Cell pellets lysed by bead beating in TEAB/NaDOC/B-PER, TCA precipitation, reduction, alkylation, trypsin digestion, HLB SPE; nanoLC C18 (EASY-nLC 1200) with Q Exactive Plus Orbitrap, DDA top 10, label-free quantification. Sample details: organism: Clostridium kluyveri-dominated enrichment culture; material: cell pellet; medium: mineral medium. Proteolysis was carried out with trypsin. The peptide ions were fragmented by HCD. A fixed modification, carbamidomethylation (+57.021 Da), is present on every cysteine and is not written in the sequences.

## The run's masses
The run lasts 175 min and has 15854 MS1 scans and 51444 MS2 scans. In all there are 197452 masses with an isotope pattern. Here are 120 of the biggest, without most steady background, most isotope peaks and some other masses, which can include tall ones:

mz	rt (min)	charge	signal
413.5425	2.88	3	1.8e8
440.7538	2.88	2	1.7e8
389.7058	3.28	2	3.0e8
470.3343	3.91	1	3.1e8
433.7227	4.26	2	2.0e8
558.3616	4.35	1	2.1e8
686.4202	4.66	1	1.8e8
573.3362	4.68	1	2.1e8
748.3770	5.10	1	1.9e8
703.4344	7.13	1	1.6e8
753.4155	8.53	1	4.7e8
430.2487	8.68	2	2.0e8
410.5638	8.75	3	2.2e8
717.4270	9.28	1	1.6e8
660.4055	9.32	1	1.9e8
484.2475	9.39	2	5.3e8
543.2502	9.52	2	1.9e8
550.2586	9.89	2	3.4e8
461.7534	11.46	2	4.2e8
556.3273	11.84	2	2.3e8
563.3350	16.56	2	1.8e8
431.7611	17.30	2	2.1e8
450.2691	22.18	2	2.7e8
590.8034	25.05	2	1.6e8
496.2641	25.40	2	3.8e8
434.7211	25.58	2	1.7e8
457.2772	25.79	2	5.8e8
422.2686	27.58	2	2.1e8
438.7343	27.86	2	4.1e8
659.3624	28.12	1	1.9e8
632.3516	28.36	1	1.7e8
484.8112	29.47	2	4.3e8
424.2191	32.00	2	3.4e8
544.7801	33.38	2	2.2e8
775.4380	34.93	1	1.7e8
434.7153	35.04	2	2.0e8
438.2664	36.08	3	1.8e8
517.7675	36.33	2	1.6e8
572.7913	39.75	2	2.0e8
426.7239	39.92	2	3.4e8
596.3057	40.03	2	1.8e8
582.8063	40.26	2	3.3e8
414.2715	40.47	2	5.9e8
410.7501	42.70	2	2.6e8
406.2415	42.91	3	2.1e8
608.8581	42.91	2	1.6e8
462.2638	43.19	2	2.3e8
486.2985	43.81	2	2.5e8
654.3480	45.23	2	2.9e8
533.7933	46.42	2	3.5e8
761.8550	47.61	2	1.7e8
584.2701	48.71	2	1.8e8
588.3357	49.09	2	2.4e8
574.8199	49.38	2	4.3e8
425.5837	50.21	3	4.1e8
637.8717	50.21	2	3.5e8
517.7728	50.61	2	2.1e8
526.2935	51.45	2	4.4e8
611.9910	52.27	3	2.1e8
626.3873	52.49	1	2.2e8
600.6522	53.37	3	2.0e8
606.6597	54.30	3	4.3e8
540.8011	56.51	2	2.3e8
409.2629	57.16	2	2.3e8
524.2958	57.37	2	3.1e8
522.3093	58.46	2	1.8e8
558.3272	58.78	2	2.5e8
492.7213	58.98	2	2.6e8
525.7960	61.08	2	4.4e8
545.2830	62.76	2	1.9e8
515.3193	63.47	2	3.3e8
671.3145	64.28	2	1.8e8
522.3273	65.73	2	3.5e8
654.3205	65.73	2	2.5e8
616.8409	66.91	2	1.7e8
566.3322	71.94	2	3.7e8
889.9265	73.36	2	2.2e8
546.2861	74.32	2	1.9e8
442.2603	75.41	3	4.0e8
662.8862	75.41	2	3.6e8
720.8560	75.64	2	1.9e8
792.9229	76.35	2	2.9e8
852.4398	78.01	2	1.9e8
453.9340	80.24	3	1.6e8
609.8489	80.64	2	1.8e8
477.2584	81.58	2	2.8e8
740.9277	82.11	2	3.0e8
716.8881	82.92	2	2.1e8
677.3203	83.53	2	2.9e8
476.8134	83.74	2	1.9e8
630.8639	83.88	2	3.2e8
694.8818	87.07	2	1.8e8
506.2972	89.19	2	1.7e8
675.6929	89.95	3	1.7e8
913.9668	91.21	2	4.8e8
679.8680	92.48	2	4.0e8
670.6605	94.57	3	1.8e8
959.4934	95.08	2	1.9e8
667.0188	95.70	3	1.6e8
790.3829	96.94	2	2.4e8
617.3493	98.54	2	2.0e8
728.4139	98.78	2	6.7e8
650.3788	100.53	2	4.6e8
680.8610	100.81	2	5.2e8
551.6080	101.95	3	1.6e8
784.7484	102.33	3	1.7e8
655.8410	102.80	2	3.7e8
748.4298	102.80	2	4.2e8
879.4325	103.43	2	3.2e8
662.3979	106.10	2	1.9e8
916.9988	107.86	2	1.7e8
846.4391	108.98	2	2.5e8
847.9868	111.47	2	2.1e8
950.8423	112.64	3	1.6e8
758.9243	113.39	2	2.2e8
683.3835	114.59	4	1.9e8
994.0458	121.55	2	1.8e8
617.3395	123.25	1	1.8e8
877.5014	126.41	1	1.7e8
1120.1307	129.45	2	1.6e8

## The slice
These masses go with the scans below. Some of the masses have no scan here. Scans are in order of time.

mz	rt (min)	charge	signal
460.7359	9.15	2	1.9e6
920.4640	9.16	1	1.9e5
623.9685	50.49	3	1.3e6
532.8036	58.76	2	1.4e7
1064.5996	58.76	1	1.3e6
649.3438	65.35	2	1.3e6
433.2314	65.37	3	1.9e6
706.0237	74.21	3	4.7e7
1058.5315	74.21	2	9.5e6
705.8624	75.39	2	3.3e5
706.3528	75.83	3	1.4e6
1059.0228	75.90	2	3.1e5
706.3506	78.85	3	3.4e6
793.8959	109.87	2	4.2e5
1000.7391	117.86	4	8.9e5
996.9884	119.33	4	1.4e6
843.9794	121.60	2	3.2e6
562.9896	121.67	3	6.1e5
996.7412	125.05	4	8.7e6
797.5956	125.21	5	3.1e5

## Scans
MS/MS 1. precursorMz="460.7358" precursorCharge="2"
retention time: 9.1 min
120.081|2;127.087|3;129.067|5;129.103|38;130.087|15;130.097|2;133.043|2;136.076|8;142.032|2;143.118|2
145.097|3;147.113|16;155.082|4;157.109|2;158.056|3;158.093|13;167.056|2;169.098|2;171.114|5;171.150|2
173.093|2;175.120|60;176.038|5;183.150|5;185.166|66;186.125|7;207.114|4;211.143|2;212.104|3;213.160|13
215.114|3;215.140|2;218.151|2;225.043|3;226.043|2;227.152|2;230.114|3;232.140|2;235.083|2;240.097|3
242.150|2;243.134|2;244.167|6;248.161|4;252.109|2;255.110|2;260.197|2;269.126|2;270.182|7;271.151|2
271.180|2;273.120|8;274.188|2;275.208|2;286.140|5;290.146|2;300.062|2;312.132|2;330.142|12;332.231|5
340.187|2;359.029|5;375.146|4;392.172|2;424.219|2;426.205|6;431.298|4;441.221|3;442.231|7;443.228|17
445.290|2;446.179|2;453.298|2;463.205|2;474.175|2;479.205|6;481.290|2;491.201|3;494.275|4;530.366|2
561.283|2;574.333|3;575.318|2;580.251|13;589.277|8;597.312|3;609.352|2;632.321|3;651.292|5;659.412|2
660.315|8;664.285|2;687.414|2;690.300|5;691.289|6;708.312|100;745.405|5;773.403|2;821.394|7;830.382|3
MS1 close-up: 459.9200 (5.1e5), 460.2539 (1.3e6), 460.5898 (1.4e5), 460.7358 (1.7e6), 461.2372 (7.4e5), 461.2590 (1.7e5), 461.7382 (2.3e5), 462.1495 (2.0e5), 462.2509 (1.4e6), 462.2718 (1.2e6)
Putative peptide: VIGATSCGR
Match probability: 0.99
Competing matches: none
Fragment ions:
129.067,int(GA)
133.043,imm. C(cam)
143.118,int(IG-CO)
145.097,int(AT-CO)
155.082,int(AT-H2O)
157.109,y1-H2O+
158.093,y1-NH3+
171.114,int(IG)
173.093,int(AT)
175.120,y1+
185.166,a2+
212.104,int(GAT-H2O)
213.160,b2+
215.114,y2-NH3+
230.114,int(GAT)
232.140,y2+
242.150,int(IGA)
270.182,b3+
375.146,y3-NH3+
392.172,y3+
479.205,y4+
580.251,y5+
651.292,y6+
690.300,y7-H2O+
691.289,y7-NH3+
708.312,y7+
821.394,y8+

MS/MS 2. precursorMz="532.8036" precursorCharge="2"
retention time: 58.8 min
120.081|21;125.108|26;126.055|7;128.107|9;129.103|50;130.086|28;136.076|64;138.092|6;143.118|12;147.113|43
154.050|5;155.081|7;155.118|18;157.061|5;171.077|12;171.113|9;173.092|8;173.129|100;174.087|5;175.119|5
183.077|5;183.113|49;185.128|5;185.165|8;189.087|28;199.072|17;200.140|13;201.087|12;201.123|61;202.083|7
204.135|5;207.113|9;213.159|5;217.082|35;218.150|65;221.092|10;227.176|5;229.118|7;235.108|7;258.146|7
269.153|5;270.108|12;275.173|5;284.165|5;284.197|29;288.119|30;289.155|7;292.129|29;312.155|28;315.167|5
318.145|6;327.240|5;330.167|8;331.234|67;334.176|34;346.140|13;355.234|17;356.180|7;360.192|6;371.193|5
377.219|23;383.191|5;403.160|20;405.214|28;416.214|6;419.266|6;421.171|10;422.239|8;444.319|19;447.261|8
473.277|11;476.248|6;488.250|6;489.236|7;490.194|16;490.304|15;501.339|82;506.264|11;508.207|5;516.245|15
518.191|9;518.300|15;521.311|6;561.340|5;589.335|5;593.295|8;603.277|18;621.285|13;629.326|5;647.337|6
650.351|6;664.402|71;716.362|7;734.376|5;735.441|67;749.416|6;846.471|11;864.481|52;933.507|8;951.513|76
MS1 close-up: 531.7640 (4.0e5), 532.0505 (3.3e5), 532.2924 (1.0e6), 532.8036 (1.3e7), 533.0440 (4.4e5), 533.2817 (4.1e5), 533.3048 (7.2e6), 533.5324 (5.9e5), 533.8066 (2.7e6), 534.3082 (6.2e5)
Putative peptide: LSEAYGLLAK
Match probability: 0.99
Competing matches: none
Fragment ions:
129.103,y1-H2O+
130.086,y1-NH3+
136.076,imm. Y
143.118,int(GL-CO)
147.113,y1+
171.113,int(GL)
173.092,int(EA-CO)
173.129,a2+
183.077,int(EA-H2O)
183.113,b2-H2O+
185.128,int(LA)
189.087,int(SE-CO)
199.072,int(SE-H2O)
200.140,y2-H2O+
201.087,int(EA)
201.123,b2+
207.113,int(AY-CO)
217.082,int(SE)
218.150,y2+
221.092,int(YG)
227.176,int(LL)
235.108,int(AY)
270.108,int(SEA-H2O)
284.197,int(GLL)
288.119,int(SEA)
292.129,int(AYG)
312.155,b3-H2O+
330.167,b3+
331.234,y3+
334.176,int(YGL)
355.234,int(GLLA)
383.191,b4-H2O+
405.214,int(AYGL)
421.171,int(EAYG)
444.319,y4+
447.261,int(YGLL)
501.339,y5+
593.295,a6+
603.277,b6-H2O+
621.285,b6+
664.402,y6+
716.362,b7-H2O+
734.376,b7+
735.441,y7+
846.471,y8-H2O+
864.481,y8+
933.507,y9-H2O+
951.513,y9+

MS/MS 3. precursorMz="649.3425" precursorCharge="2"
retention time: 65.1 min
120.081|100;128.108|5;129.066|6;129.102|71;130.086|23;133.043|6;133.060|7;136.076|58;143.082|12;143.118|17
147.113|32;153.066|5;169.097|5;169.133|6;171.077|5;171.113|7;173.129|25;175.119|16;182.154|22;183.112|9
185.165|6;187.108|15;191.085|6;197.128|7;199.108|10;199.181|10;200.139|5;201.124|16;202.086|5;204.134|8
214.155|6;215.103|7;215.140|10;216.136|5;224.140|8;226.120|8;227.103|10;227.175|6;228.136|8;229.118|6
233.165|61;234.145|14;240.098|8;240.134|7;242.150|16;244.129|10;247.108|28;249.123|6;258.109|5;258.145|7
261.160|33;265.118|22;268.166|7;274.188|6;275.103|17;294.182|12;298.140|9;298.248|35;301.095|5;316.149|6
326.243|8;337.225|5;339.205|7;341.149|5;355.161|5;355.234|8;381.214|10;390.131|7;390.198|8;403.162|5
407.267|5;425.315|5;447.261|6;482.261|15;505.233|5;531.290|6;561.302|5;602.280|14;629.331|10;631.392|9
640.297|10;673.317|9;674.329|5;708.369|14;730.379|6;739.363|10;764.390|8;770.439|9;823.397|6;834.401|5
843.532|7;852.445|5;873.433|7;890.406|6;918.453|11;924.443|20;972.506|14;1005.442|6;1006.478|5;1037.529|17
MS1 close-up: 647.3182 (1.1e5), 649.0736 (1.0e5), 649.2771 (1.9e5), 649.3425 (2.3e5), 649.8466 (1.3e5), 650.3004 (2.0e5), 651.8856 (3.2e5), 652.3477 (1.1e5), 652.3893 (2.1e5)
Putative peptide: FLLTDFNKDGK
Match probability: 0.99
Competing matches: none
Fragment ions:
120.081,imm. F
129.102,y1-H2O+
130.086,y1-NH3+
147.113,y1+
187.108,y2-NH3+
204.134,y2+
233.165,a2+
261.160,b2+
447.261,y4+
561.302,y5+
708.369,y6+
823.397,y7+
834.401,b7-NH3+
924.443,y8+
1037.529,y9+

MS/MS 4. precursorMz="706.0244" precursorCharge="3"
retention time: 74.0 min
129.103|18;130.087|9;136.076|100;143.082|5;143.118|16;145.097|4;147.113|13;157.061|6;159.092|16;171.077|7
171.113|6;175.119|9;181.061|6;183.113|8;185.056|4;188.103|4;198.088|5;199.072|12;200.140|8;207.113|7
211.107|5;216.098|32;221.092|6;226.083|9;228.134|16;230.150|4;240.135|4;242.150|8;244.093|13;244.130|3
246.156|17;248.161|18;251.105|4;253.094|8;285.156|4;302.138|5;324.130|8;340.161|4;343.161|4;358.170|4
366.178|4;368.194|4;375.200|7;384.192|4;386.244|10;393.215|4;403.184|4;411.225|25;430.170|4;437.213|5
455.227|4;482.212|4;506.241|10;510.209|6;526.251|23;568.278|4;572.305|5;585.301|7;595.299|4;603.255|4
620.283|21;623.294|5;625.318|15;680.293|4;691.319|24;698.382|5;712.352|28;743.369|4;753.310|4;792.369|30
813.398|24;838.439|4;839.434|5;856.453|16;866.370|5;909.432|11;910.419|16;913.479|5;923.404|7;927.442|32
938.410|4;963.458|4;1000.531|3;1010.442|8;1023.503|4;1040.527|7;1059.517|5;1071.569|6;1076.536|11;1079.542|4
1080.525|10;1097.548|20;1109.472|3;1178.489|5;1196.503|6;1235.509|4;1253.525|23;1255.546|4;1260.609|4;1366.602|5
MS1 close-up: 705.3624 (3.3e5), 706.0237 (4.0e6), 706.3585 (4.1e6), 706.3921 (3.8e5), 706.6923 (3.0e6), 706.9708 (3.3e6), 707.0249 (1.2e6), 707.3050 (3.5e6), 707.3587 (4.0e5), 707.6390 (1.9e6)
Putative peptide: INDKNLSAYGLNTSVDYTK
Match probability: 0.99
Competing matches: none
Fragment ions:
129.103,y1-H2O+
130.087,y1-NH3+
136.076,imm. Y
143.118,int(GL-CO)
147.113,y1+
171.113,int(GL)
188.103,int(NT-CO)
198.088,int(NT-H2O)
200.140,a2+
211.107,b2-NH3+
216.098,int(NT)
221.092,int(YG)
228.134,b2+
230.150,y2-H2O+
244.130,int(DK)
248.161,y2+
285.156,int(GLN)
343.161,b3+
358.170,int(NDK)
393.215,b7++
403.184,int(TSVD)
411.225,y3+
526.251,y4+
568.278,b5-NH3+
585.301,b5+
625.318,y5+
698.382,b6+
712.352,y6+
813.398,y7+
838.439,b8-H2O+
839.434,b8-NH3+
856.453,b8+
909.432,y8-H2O+
910.419,y8-NH3+
927.442,y8+
1023.503,y9-NH3+
1040.527,y9+
1059.517,b10-NH3+
1076.536,b10+
1079.542,y10-H2O+
1080.525,y10-NH3+
1097.548,y10+
1260.609,y11+

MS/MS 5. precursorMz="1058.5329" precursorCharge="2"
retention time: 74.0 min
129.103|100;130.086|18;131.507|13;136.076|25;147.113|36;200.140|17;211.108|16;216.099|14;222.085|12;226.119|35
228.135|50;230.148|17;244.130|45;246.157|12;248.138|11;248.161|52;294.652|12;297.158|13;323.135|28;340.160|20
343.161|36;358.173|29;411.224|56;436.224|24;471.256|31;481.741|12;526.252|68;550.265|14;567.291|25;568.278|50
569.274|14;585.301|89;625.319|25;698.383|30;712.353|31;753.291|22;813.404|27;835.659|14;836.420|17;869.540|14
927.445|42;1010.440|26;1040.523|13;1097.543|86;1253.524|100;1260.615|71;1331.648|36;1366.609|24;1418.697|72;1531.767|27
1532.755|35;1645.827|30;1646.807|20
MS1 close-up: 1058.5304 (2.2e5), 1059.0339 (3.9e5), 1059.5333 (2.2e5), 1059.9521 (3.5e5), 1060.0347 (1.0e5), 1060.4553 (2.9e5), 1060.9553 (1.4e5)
The same neutral mass as scan 4, in a different charge state and at about the same time. The peaks in common include scan 4's y4+, y5+, y6+, y7+, y8+, y9+, y10+ and y11+.
Putative peptide: INDKNLSAYGLNTSVDYTK
Match probability: 0.99
Competing matches: none
Fragment ions:
129.103,y1-H2O+
130.086,y1-NH3+
136.076,imm. Y
147.113,y1+
200.140,a2+
211.108,b2-NH3+
216.099,int(NT)
228.135,b2+
230.148,y2-H2O+
244.130,int(DK)
248.161,y2+
343.161,b3+
358.173,int(NDK)
411.224,y3+
471.256,b4+
526.252,y4+
567.291,b5-H2O+
568.278,b5-NH3+
585.301,b5+
625.319,y5+
698.383,b6+
712.353,y6+
813.404,y7+
927.445,y8+
1040.523,y9+
1097.543,y10+
1260.615,y11+
1331.648,y12+
1531.767,y14+

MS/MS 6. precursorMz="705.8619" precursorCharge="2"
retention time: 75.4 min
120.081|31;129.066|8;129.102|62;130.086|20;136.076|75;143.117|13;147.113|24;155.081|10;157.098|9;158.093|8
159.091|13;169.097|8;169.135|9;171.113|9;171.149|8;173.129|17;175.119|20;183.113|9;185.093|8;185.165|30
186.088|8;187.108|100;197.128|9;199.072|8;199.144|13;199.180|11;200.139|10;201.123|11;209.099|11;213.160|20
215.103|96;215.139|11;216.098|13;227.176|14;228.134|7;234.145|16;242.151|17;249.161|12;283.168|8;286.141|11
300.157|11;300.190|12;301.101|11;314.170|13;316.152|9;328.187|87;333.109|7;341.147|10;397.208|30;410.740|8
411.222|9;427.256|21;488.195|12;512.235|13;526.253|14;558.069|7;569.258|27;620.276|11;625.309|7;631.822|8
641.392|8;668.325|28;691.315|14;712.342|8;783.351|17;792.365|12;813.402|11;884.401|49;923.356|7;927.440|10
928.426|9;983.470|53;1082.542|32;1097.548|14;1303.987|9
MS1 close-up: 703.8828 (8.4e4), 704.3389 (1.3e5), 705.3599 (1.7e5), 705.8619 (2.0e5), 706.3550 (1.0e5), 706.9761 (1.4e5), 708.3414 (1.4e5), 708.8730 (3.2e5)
Putative peptide: DVIVVTDVGDYSK selected as M+1
Match probability: 0.99
Competing matches: none
Fragment ions:
129.102,y1-H2O+
130.086,y1-NH3+
136.076,imm. Y
147.113,y1+
157.098,int(VG)
171.149,int(VV-CO)
173.129,int(VT-CO)
183.113,int(VT-H2O)
185.165,int(VI-CO)
187.108,a2+
199.144,int(VV)
201.123,int(VT)
213.160,int(VI)
215.103,b2+
234.145,y2+
300.190,a3+
316.152,int(VTD)
328.187,b3+
397.208,y3+
427.256,b4+
512.235,y4+
569.258,y5+
668.325,y6+
783.351,y7+
884.401,y8+
983.470,y9+
1082.542,y10+

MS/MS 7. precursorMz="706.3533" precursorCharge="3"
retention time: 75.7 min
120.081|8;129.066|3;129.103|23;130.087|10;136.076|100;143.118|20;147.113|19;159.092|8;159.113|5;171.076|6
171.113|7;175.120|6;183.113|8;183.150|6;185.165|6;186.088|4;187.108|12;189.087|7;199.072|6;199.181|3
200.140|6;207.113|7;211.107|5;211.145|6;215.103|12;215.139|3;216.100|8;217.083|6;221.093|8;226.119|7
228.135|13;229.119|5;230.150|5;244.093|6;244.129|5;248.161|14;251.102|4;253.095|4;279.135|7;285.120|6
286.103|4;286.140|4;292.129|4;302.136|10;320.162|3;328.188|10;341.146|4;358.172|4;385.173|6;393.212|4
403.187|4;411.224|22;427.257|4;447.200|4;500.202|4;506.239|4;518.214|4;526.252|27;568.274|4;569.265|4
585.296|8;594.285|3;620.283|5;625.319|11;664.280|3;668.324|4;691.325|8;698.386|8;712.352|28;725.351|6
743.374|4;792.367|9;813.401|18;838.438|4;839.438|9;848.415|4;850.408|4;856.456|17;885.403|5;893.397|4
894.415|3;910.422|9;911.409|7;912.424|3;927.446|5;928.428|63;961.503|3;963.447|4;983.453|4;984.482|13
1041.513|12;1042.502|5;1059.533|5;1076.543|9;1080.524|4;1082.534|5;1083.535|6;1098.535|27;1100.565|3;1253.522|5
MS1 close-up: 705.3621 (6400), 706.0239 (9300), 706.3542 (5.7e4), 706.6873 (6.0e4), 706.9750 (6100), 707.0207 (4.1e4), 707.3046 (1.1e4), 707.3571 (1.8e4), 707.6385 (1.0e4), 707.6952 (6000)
Against scan 4, the neutral mass is about 0.99 Da heavier. The peaks in common include that scan's b10+, y1+, y2+, y3+, y4+, y5+, y6+ and y7+. Shifted by that mass: scan 4's y8+ to 928.428, y9+ to 1041.513, y10+ to 1098.535.
Putative peptide: INDKNLSAYGLN[+0.9840]TSVDYTK
Match probability: 0.99
Competing matches: none
Fragment ions:
129.103,y1-H2O+
130.087,y1-NH3+
136.076,imm. Y
143.118,int(GL-CO)
147.113,y1+
159.113,int(SV-CO)
171.076,int(TS-H2O)
171.113,int(GL)
187.108,int(SV)
189.087,int(TS)
199.072,int(N[+0.9840]T-H2O)
200.140,a2+
211.107,b2-NH3+
215.103,int(VD)
217.083,int(N[+0.9840]T)
221.093,int(YG)
228.135,b2+
229.119,int(LN[+0.9840])
230.150,y2-H2O+
244.129,int(DK)
248.161,y2+
286.140,int(GLN[+0.9840])
292.129,int(AYG)
302.136,int(SVD)
358.172,int(NDK)
393.212,b7++
411.224,y3+
526.252,y4+
568.274,b5-NH3+
585.296,b5+
625.319,y5+
698.386,b6+
712.352,y6+
813.401,y7+
838.438,b8-H2O+
856.456,b8+
910.422,y8-H2O+
911.409,y8-NH3+
928.428,y8+
1041.513,y9+
1076.543,b10+
1080.524,y10-H2O+
1098.535,y10+

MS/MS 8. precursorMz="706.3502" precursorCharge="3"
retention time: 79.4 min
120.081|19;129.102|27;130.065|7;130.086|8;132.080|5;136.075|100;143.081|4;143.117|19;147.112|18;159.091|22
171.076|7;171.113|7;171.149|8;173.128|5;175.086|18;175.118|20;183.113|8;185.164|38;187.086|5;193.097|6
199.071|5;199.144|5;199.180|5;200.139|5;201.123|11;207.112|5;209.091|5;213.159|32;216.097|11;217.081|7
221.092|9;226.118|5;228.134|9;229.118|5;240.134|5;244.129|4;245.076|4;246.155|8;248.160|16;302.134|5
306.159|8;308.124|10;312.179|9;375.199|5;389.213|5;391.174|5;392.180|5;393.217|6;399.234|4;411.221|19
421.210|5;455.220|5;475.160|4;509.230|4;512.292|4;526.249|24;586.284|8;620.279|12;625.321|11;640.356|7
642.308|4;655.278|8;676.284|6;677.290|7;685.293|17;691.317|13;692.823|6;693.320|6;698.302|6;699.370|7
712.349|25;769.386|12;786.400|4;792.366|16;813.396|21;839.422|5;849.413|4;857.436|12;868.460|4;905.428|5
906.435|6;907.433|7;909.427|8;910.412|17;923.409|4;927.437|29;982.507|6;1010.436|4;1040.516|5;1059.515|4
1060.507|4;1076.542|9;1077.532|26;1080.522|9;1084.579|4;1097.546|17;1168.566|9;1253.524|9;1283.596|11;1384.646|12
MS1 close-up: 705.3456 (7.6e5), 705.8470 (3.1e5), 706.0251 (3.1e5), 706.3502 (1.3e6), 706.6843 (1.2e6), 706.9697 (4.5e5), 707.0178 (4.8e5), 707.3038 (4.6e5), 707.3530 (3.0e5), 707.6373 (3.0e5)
The same precursor as scan 7, but 4 min later. A modification may sit on another residue here, which would move the fragments between the two sites. Shared peaks include scan 7's y1+, y2+, y3+, y4+, y5+, y6+ and y7+.
Putative peptide: IN[+0.9840]DKNLSAYGLNTSVDYTK
Match probability: 0.55
Competing matches: INDKN[+0.9840]LSAYGLNTSVDYTK - 0.40
Fragment ions (first sequence):
129.102,y1-H2O+
130.086,y1-NH3+
136.075,imm. Y
143.117,int(GL-CO)
147.112,y1+
171.113,int(GL)
193.097,int(YG-CO)
200.139,int(NL-CO)
201.123,a2+
216.097,int(NT)
221.092,int(YG)
228.134,int(NL)
229.118,b2+
244.129,int(DK)
248.160,y2+
302.134,int(SVD)
393.217,y3-H2O+
411.221,y3+
455.220,b4-NH3+
509.230,y4-NH3+
526.249,y4+
586.284,b5+
625.321,y5+
699.370,b6+
712.349,y6+
786.400,b7+
813.396,y7+
839.422,b8-H2O+
857.436,b8+
909.427,y8-H2O+
910.412,y8-NH3+
927.437,y8+
1040.516,y9+
1059.515,b10-H2O+
1060.507,b10-NH3+
1077.532,b10+
1080.522,y10-NH3+
1097.546,y10+

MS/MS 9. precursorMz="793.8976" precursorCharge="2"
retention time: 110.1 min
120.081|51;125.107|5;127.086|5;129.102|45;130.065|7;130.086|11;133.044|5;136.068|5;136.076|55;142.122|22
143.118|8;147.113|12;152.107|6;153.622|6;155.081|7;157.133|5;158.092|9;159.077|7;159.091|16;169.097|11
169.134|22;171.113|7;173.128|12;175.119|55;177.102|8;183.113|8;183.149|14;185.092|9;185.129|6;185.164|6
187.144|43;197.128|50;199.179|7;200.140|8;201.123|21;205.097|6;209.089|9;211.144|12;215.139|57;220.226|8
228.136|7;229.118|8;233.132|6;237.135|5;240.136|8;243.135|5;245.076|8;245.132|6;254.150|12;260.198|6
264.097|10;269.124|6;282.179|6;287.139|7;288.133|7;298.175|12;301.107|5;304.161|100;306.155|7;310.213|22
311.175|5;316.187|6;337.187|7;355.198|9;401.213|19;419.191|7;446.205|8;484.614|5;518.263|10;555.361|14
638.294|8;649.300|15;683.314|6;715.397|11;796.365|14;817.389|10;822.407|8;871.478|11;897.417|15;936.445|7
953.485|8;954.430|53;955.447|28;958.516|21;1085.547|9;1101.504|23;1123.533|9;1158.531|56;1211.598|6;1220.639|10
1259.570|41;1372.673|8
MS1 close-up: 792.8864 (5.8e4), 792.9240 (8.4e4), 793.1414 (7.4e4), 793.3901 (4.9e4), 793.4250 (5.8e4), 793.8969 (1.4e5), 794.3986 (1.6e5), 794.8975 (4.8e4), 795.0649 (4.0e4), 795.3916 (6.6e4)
Putative peptide: ITLTGFGTFMVDER
Match probability: 0.99
Competing matches: none
Fragment ions:
120.081,imm. F
158.092,y1-NH3+
159.077,int(TG)
175.119,y1+
177.102,int(GF-CO)
187.144,a2+
197.128,b2-H2O+
205.097,int(GF)
215.139,b2+
245.076,int(DE)
287.139,y2-NH3+
298.175,int(TLT-H2O)
304.161,y2+
310.213,b3-H2O+
316.187,int(TLT)
419.191,y3+
518.263,y4+
649.300,y5+
796.365,y6+
897.417,y7+
954.430,y8+
1101.504,y9+
1158.531,y10+
1259.570,y11+
1372.673,y12+

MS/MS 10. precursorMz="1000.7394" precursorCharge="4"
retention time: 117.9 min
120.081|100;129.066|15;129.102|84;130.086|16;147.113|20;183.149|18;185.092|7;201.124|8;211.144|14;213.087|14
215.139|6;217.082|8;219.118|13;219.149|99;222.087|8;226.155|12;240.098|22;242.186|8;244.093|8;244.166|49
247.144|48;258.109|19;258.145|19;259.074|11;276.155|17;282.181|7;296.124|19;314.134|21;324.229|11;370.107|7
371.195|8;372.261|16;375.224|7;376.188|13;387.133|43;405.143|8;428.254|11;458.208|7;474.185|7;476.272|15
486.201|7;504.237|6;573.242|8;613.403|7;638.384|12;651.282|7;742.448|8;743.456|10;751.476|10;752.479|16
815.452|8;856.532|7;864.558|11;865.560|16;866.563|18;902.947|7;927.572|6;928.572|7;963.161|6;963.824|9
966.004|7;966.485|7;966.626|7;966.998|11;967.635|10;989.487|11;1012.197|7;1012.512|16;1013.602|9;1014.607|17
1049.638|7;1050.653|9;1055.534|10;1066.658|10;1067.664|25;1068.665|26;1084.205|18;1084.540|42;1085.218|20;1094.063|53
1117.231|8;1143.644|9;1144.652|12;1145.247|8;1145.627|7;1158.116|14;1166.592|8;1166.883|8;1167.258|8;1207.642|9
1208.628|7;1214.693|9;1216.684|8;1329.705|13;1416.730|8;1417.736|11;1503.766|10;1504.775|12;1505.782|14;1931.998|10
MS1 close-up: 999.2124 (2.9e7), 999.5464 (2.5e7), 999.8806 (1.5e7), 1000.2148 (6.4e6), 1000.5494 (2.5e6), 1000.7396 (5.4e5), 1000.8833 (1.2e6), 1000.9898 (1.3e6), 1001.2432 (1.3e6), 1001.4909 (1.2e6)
Putative peptide: FVEQM[+15.9949]VSEFTENEVKPIAAEIDETERFPLETVEK
Match probability: 0.90
Competing matches: none
Fragment ions:
120.081,imm. F
129.102,y1-H2O+
130.086,y1-NH3+
147.113,y1+
219.149,a2+
247.144,b2+
258.145,y2-H2O+
276.155,y2+
282.181,int(PIA)
375.224,y3+
376.188,b3+
387.133,int(EQM[+15.9949]-H2O)
405.143,int(EQM[+15.9949])
474.185,int(TENE)
476.272,y4+
651.282,b5+
815.452,y7+
963.161,y25+++
1084.205,y28+++
1084.540,y28+++ M+1
1094.063,y19++
1117.231,y29+++
1158.116,y20++
1207.642,y21++

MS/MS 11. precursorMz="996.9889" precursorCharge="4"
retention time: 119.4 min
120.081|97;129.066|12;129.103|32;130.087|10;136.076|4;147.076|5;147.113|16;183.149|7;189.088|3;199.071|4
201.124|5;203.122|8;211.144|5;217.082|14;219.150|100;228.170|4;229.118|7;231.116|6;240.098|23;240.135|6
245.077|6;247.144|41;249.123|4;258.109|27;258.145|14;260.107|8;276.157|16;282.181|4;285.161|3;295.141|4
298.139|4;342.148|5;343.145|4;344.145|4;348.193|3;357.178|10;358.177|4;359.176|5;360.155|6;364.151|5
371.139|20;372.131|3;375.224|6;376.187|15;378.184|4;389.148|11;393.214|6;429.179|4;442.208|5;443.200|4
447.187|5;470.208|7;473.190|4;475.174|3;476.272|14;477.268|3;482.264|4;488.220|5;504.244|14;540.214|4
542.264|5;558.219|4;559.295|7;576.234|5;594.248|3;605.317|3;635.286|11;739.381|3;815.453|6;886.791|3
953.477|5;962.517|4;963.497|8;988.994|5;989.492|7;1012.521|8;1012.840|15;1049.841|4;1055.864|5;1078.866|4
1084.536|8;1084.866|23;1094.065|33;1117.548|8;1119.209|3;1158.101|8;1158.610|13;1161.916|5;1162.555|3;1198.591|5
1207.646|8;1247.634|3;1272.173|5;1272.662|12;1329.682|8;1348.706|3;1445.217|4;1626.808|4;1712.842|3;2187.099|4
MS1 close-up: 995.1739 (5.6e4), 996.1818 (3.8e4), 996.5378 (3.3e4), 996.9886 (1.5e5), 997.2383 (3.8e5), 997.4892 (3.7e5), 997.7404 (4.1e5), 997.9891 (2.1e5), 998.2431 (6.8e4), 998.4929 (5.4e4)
Against scan 10, this peptide measures about 15.00 Da lighter. Recurring here: that scan's y1+, y2+, y3+, y4+, y7+, y19++, y20++ and y21++.
Putative peptide: FVEQMVSEFTEN[+0.9840]EVKPIAAEIDETERFPLETVEK
Match probability: 0.90
Competing matches: FVEQMVSEFTENEVKPIAAEIDETERFPLETVEK selected as M+1 - 0.05
Fragment ions (first sequence):
120.081,imm. F
129.103,y1-H2O+
130.087,y1-NH3+
147.113,y1+
183.149,int(PI-CO)
189.088,int(SE-CO)
199.071,int(SE-H2O)
201.124,int(TV)
203.122,int(MV-CO)
211.144,int(PI)
217.082,int(SE)
219.150,a2+
228.170,int(VK)
229.118,int(VE)
231.116,int(MV)
240.098,int(EQ-H2O)
245.077,int(EN[+0.9840])
247.144,b2+
249.123,int(FT)
258.109,int(EQ)
258.145,y2-H2O+
260.107,int(QM)
276.157,y2+
282.181,int(PIA)
344.145,int(N[+0.9840]EV)
348.193,a3+
357.178,int(VEQ)
358.177,b3-H2O+
359.176,int(QMV)
364.151,int(SEF)
371.139,int(EQM-H2O)
375.224,y3+
376.187,b3+
389.148,int(EQM)
473.190,int(EN[+0.9840]EV)
476.272,y4+
482.264,int(PIAAE)
488.220,int(VEQM)
504.244,b4+
605.317,y5+
635.286,b5+
739.381,y12++
815.453,y7+
886.791,y23+++
953.477,y16++
962.517,y8+
988.994,y17++
989.492,y17++ M+1
1084.536,y28+++
1084.866,y28+++ M+1
1094.065,y19++
1117.548,y29+++
1158.101,y20++
1158.610,y20++ M+1
1207.646,y21++
1272.173,y22++
1329.682,y23++
1348.706,y11+

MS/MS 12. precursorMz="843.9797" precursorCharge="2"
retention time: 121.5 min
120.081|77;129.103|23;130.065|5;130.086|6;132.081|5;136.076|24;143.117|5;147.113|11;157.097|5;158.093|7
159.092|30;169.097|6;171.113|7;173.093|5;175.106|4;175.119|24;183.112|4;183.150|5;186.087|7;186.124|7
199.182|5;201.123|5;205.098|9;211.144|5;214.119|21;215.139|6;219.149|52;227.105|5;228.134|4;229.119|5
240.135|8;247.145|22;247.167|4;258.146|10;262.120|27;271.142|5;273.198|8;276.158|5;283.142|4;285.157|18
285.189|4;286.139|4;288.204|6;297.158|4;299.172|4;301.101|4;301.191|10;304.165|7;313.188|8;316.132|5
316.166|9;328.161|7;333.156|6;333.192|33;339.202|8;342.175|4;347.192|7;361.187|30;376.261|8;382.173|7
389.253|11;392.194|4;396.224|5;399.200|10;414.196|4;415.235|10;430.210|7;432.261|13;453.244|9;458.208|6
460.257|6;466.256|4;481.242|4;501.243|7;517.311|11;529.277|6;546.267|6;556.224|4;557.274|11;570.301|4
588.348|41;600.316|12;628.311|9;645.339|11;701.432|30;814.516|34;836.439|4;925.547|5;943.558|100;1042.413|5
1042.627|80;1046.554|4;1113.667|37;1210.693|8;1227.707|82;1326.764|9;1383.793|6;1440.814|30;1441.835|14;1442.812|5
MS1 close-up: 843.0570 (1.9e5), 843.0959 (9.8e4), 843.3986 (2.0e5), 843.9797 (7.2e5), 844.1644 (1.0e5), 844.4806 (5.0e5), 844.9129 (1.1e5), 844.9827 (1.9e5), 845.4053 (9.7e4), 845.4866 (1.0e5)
Putative peptide: VFGGVNAVEIIAQTLR
Match probability: 0.99
Competing matches: none
Fragment ions:
120.081,imm. F
129.103,int(GV-CO)
143.117,int(AV-CO)
157.097,int(GV)
158.093,y1-NH3+
171.113,int(AV)
175.119,y1+
186.087,int(NA)
186.124,int(VN-CO)
201.123,int(VE-CO)
205.098,int(FG)
214.119,int(VN)
215.139,int(TL)
219.149,a2+
229.119,int(VE)
247.145,b2+
262.120,int(FGG)
271.142,int(GVN)
285.157,int(VNA)
288.204,y2+
304.165,b3+
313.188,int(IAQ)
328.161,int(GGVN)
333.192,a4+
342.175,int(GVNA)
361.187,b4+
389.253,y3+
414.196,int(NAVE)
432.261,a5+
460.257,b5+
517.311,y4+
557.274,b6-NH3+
588.348,y5+
628.311,b7-NH3+
645.339,b7+
701.432,y6+
814.516,y7+
925.547,y8-H2O+
943.558,y8+
1042.627,y9+
1113.667,y10+
1210.693,y11-NH3+
1227.707,y11+
1326.764,y12+
1383.793,y13+
1440.814,y14+

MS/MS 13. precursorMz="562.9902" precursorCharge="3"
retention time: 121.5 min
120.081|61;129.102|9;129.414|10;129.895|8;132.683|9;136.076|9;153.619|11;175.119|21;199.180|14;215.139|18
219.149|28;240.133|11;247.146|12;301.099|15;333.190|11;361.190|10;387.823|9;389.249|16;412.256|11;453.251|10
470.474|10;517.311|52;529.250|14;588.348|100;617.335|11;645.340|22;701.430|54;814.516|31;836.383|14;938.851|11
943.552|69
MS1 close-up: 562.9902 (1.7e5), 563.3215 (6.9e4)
Same neutral mass as scan 12, in a different charge state and at about the same time. The peaks in common include that scan's b7+, y1+, y3+, y4+, y5+, y6+, y7+ and y8+.
Putative peptide: VFGGVNAVEIIAQTLR
Match probability: 0.99
Competing matches: none
Fragment ions:
120.081,imm. F
175.119,y1+
215.139,int(TL)
219.149,a2+
247.146,b2+
333.190,a4+
361.190,b4+
389.249,y3+
517.311,y4+
588.348,y5+
645.340,b7+
701.430,y6+
814.516,y7+
943.552,y8+

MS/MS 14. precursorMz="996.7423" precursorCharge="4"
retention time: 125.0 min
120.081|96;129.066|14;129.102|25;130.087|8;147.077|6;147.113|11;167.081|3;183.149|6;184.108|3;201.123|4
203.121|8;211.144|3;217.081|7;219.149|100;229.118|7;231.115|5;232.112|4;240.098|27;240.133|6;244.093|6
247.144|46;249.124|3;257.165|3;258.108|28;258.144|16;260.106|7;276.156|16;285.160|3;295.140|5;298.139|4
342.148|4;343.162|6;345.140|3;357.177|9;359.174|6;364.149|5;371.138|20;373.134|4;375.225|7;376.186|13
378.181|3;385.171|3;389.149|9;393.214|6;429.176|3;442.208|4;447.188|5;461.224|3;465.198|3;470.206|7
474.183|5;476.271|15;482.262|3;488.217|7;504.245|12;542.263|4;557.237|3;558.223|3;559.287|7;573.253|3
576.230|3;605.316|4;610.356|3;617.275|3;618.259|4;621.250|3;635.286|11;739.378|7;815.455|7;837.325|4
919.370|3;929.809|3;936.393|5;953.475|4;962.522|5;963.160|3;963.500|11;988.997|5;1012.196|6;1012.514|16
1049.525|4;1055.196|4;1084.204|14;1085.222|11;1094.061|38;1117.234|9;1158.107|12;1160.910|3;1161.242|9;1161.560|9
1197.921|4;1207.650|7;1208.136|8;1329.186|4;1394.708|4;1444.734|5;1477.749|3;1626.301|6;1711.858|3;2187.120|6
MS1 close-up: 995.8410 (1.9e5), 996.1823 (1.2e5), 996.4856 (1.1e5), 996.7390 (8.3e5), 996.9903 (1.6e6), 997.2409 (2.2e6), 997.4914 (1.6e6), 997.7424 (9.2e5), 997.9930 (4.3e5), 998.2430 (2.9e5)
Relative to scan 11, this peptide measures about 0.99 Da lighter. Shared peaks include scan 11's y7+, y8+, y12++, y16++, y17++, y19++, y20++ and y21++. Moved by the same mass, divided by the ion's charge: scan 11's y23++ to 1329.186, y28+++ to 1084.204, y29+++ to 1117.234.
Putative peptide: FVEQMVSEFTENEVKPIAAEIDETERFPLETVEK
Match probability: 0.99
Competing matches: none
Fragment ions:
120.081,imm. F
129.102,y1-H2O+
130.087,y1-NH3+
147.113,y1+
183.149,int(PI-CO)
201.123,int(TV)
203.121,int(MV-CO)
211.144,int(PI)
217.081,int(SE)
219.149,a2+
229.118,int(VE)
231.115,int(MV)
232.112,int(QM-CO)
240.098,int(EQ-H2O)
244.093,int(EN)
247.144,b2+
249.124,int(FT)
258.108,int(EQ)
258.144,y2-H2O+
260.106,int(QM)
276.156,y2+
343.162,int(NEV)
345.140,int(TEN)
357.177,int(VEQ)
359.174,int(QMV)
364.149,int(SEF)
371.138,int(EQM-H2O)
373.134,int(ENE)
375.225,y3+
376.186,b3+
389.149,int(EQM)
447.188,int(MVSE)
465.198,int(SEFT)
474.183,int(TENE)
476.271,y4+
482.262,int(PIAAE)
488.217,int(VEQM)
504.245,b4+
605.316,y5+
617.275,b5-H2O+
618.259,b5-NH3+
635.286,b5+
739.378,y12++
815.455,y7+
953.475,y16++
962.522,y8+
963.160,y25+++
988.997,y17++
1055.196,y27+++
1084.204,y28+++
1094.061,y19++
1117.234,y29+++
1158.107,y20++
1160.910,y30+++
1161.242,y30+++ M+1
1207.650,y21++
1329.186,y23++
1477.749,y12+
2187.120,y19+

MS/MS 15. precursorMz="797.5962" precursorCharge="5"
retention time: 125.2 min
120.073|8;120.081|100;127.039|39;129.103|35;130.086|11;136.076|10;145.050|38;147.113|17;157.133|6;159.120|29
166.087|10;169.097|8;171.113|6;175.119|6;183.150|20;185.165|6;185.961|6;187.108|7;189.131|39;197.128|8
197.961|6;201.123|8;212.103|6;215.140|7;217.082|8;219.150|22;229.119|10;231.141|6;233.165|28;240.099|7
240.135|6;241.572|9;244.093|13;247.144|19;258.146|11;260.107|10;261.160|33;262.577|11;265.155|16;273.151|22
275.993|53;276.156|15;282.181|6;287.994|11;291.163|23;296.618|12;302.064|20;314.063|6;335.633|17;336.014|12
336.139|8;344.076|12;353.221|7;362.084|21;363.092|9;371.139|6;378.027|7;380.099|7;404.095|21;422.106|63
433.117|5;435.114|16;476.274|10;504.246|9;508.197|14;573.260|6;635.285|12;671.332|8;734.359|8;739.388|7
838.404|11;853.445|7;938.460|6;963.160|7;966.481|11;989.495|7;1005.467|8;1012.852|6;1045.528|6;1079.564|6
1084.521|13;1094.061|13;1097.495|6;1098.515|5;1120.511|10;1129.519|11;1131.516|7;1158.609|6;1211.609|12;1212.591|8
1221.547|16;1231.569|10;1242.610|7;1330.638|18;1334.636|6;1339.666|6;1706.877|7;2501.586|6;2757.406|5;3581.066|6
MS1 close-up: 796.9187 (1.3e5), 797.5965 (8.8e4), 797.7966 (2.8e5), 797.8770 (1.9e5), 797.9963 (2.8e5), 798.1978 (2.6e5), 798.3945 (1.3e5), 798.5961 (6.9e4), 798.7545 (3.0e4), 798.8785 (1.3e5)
The same neutral mass as scan 14, at another charge and at about the same time. Shared peaks include scan 14's b4+, b5+, y1+, y2+, y4+, y12++, y19++ and y25+++.
Putative peptide: FVEQMVSEFTENEVKPIAAEIDETERFPLETVEK
Match probability: 0.90
Competing matches: none
Fragment ions:
120.081,imm. F
129.103,y1-H2O+
130.086,y1-NH3+
147.113,y1+
219.150,a2+
247.144,b2+
258.146,y2-H2O+
276.156,y2+
282.181,int(PIA)
353.221,int(PIAA)
476.274,y4+
504.246,b4+
635.285,b5+
734.359,b6+
739.388,y12++
853.445,y14++
963.160,y25+++
1045.528,y18++
1094.061,y19++
1097.495,b9+
1131.516,b20-NH3++

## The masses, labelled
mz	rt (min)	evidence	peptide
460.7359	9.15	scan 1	VIGATSCGR
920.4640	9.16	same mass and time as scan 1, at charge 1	VIGATSCGR
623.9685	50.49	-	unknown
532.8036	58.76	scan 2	LSEAYGLLAK
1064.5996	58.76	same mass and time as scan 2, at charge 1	LSEAYGLLAK
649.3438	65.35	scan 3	FLLTDFNKDGK
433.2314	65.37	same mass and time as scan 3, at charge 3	FLLTDFNKDGK
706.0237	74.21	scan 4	INDKNLSAYGLNTSVDYTK
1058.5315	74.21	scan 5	INDKNLSAYGLNTSVDYTK
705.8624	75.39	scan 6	DVIVVTDVGDYSK selected as M+1
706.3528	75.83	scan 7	INDKNLSAYGLN[+0.9840]TSVDYTK
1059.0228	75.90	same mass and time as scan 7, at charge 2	INDKNLSAYGLN[+0.9840]TSVDYTK
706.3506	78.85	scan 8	IN[+0.9840]DKNLSAYGLNTSVDYTK (site uncertain)
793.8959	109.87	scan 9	ITLTGFGTFMVDER
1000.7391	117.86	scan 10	FVEQM[+15.9949]VSEFTENEVKPIAAEIDETERFPLETVEK
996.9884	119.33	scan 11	FVEQMVSEFTEN[+0.9840]EVKPIAAEIDETERFPLETVEK
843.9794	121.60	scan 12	VFGGVNAVEIIAQTLR
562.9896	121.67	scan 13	VFGGVNAVEIIAQTLR
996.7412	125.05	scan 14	FVEQMVSEFTENEVKPIAAEIDETERFPLETVEK
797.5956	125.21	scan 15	FVEQMVSEFTENEVKPIAAEIDETERFPLETVEK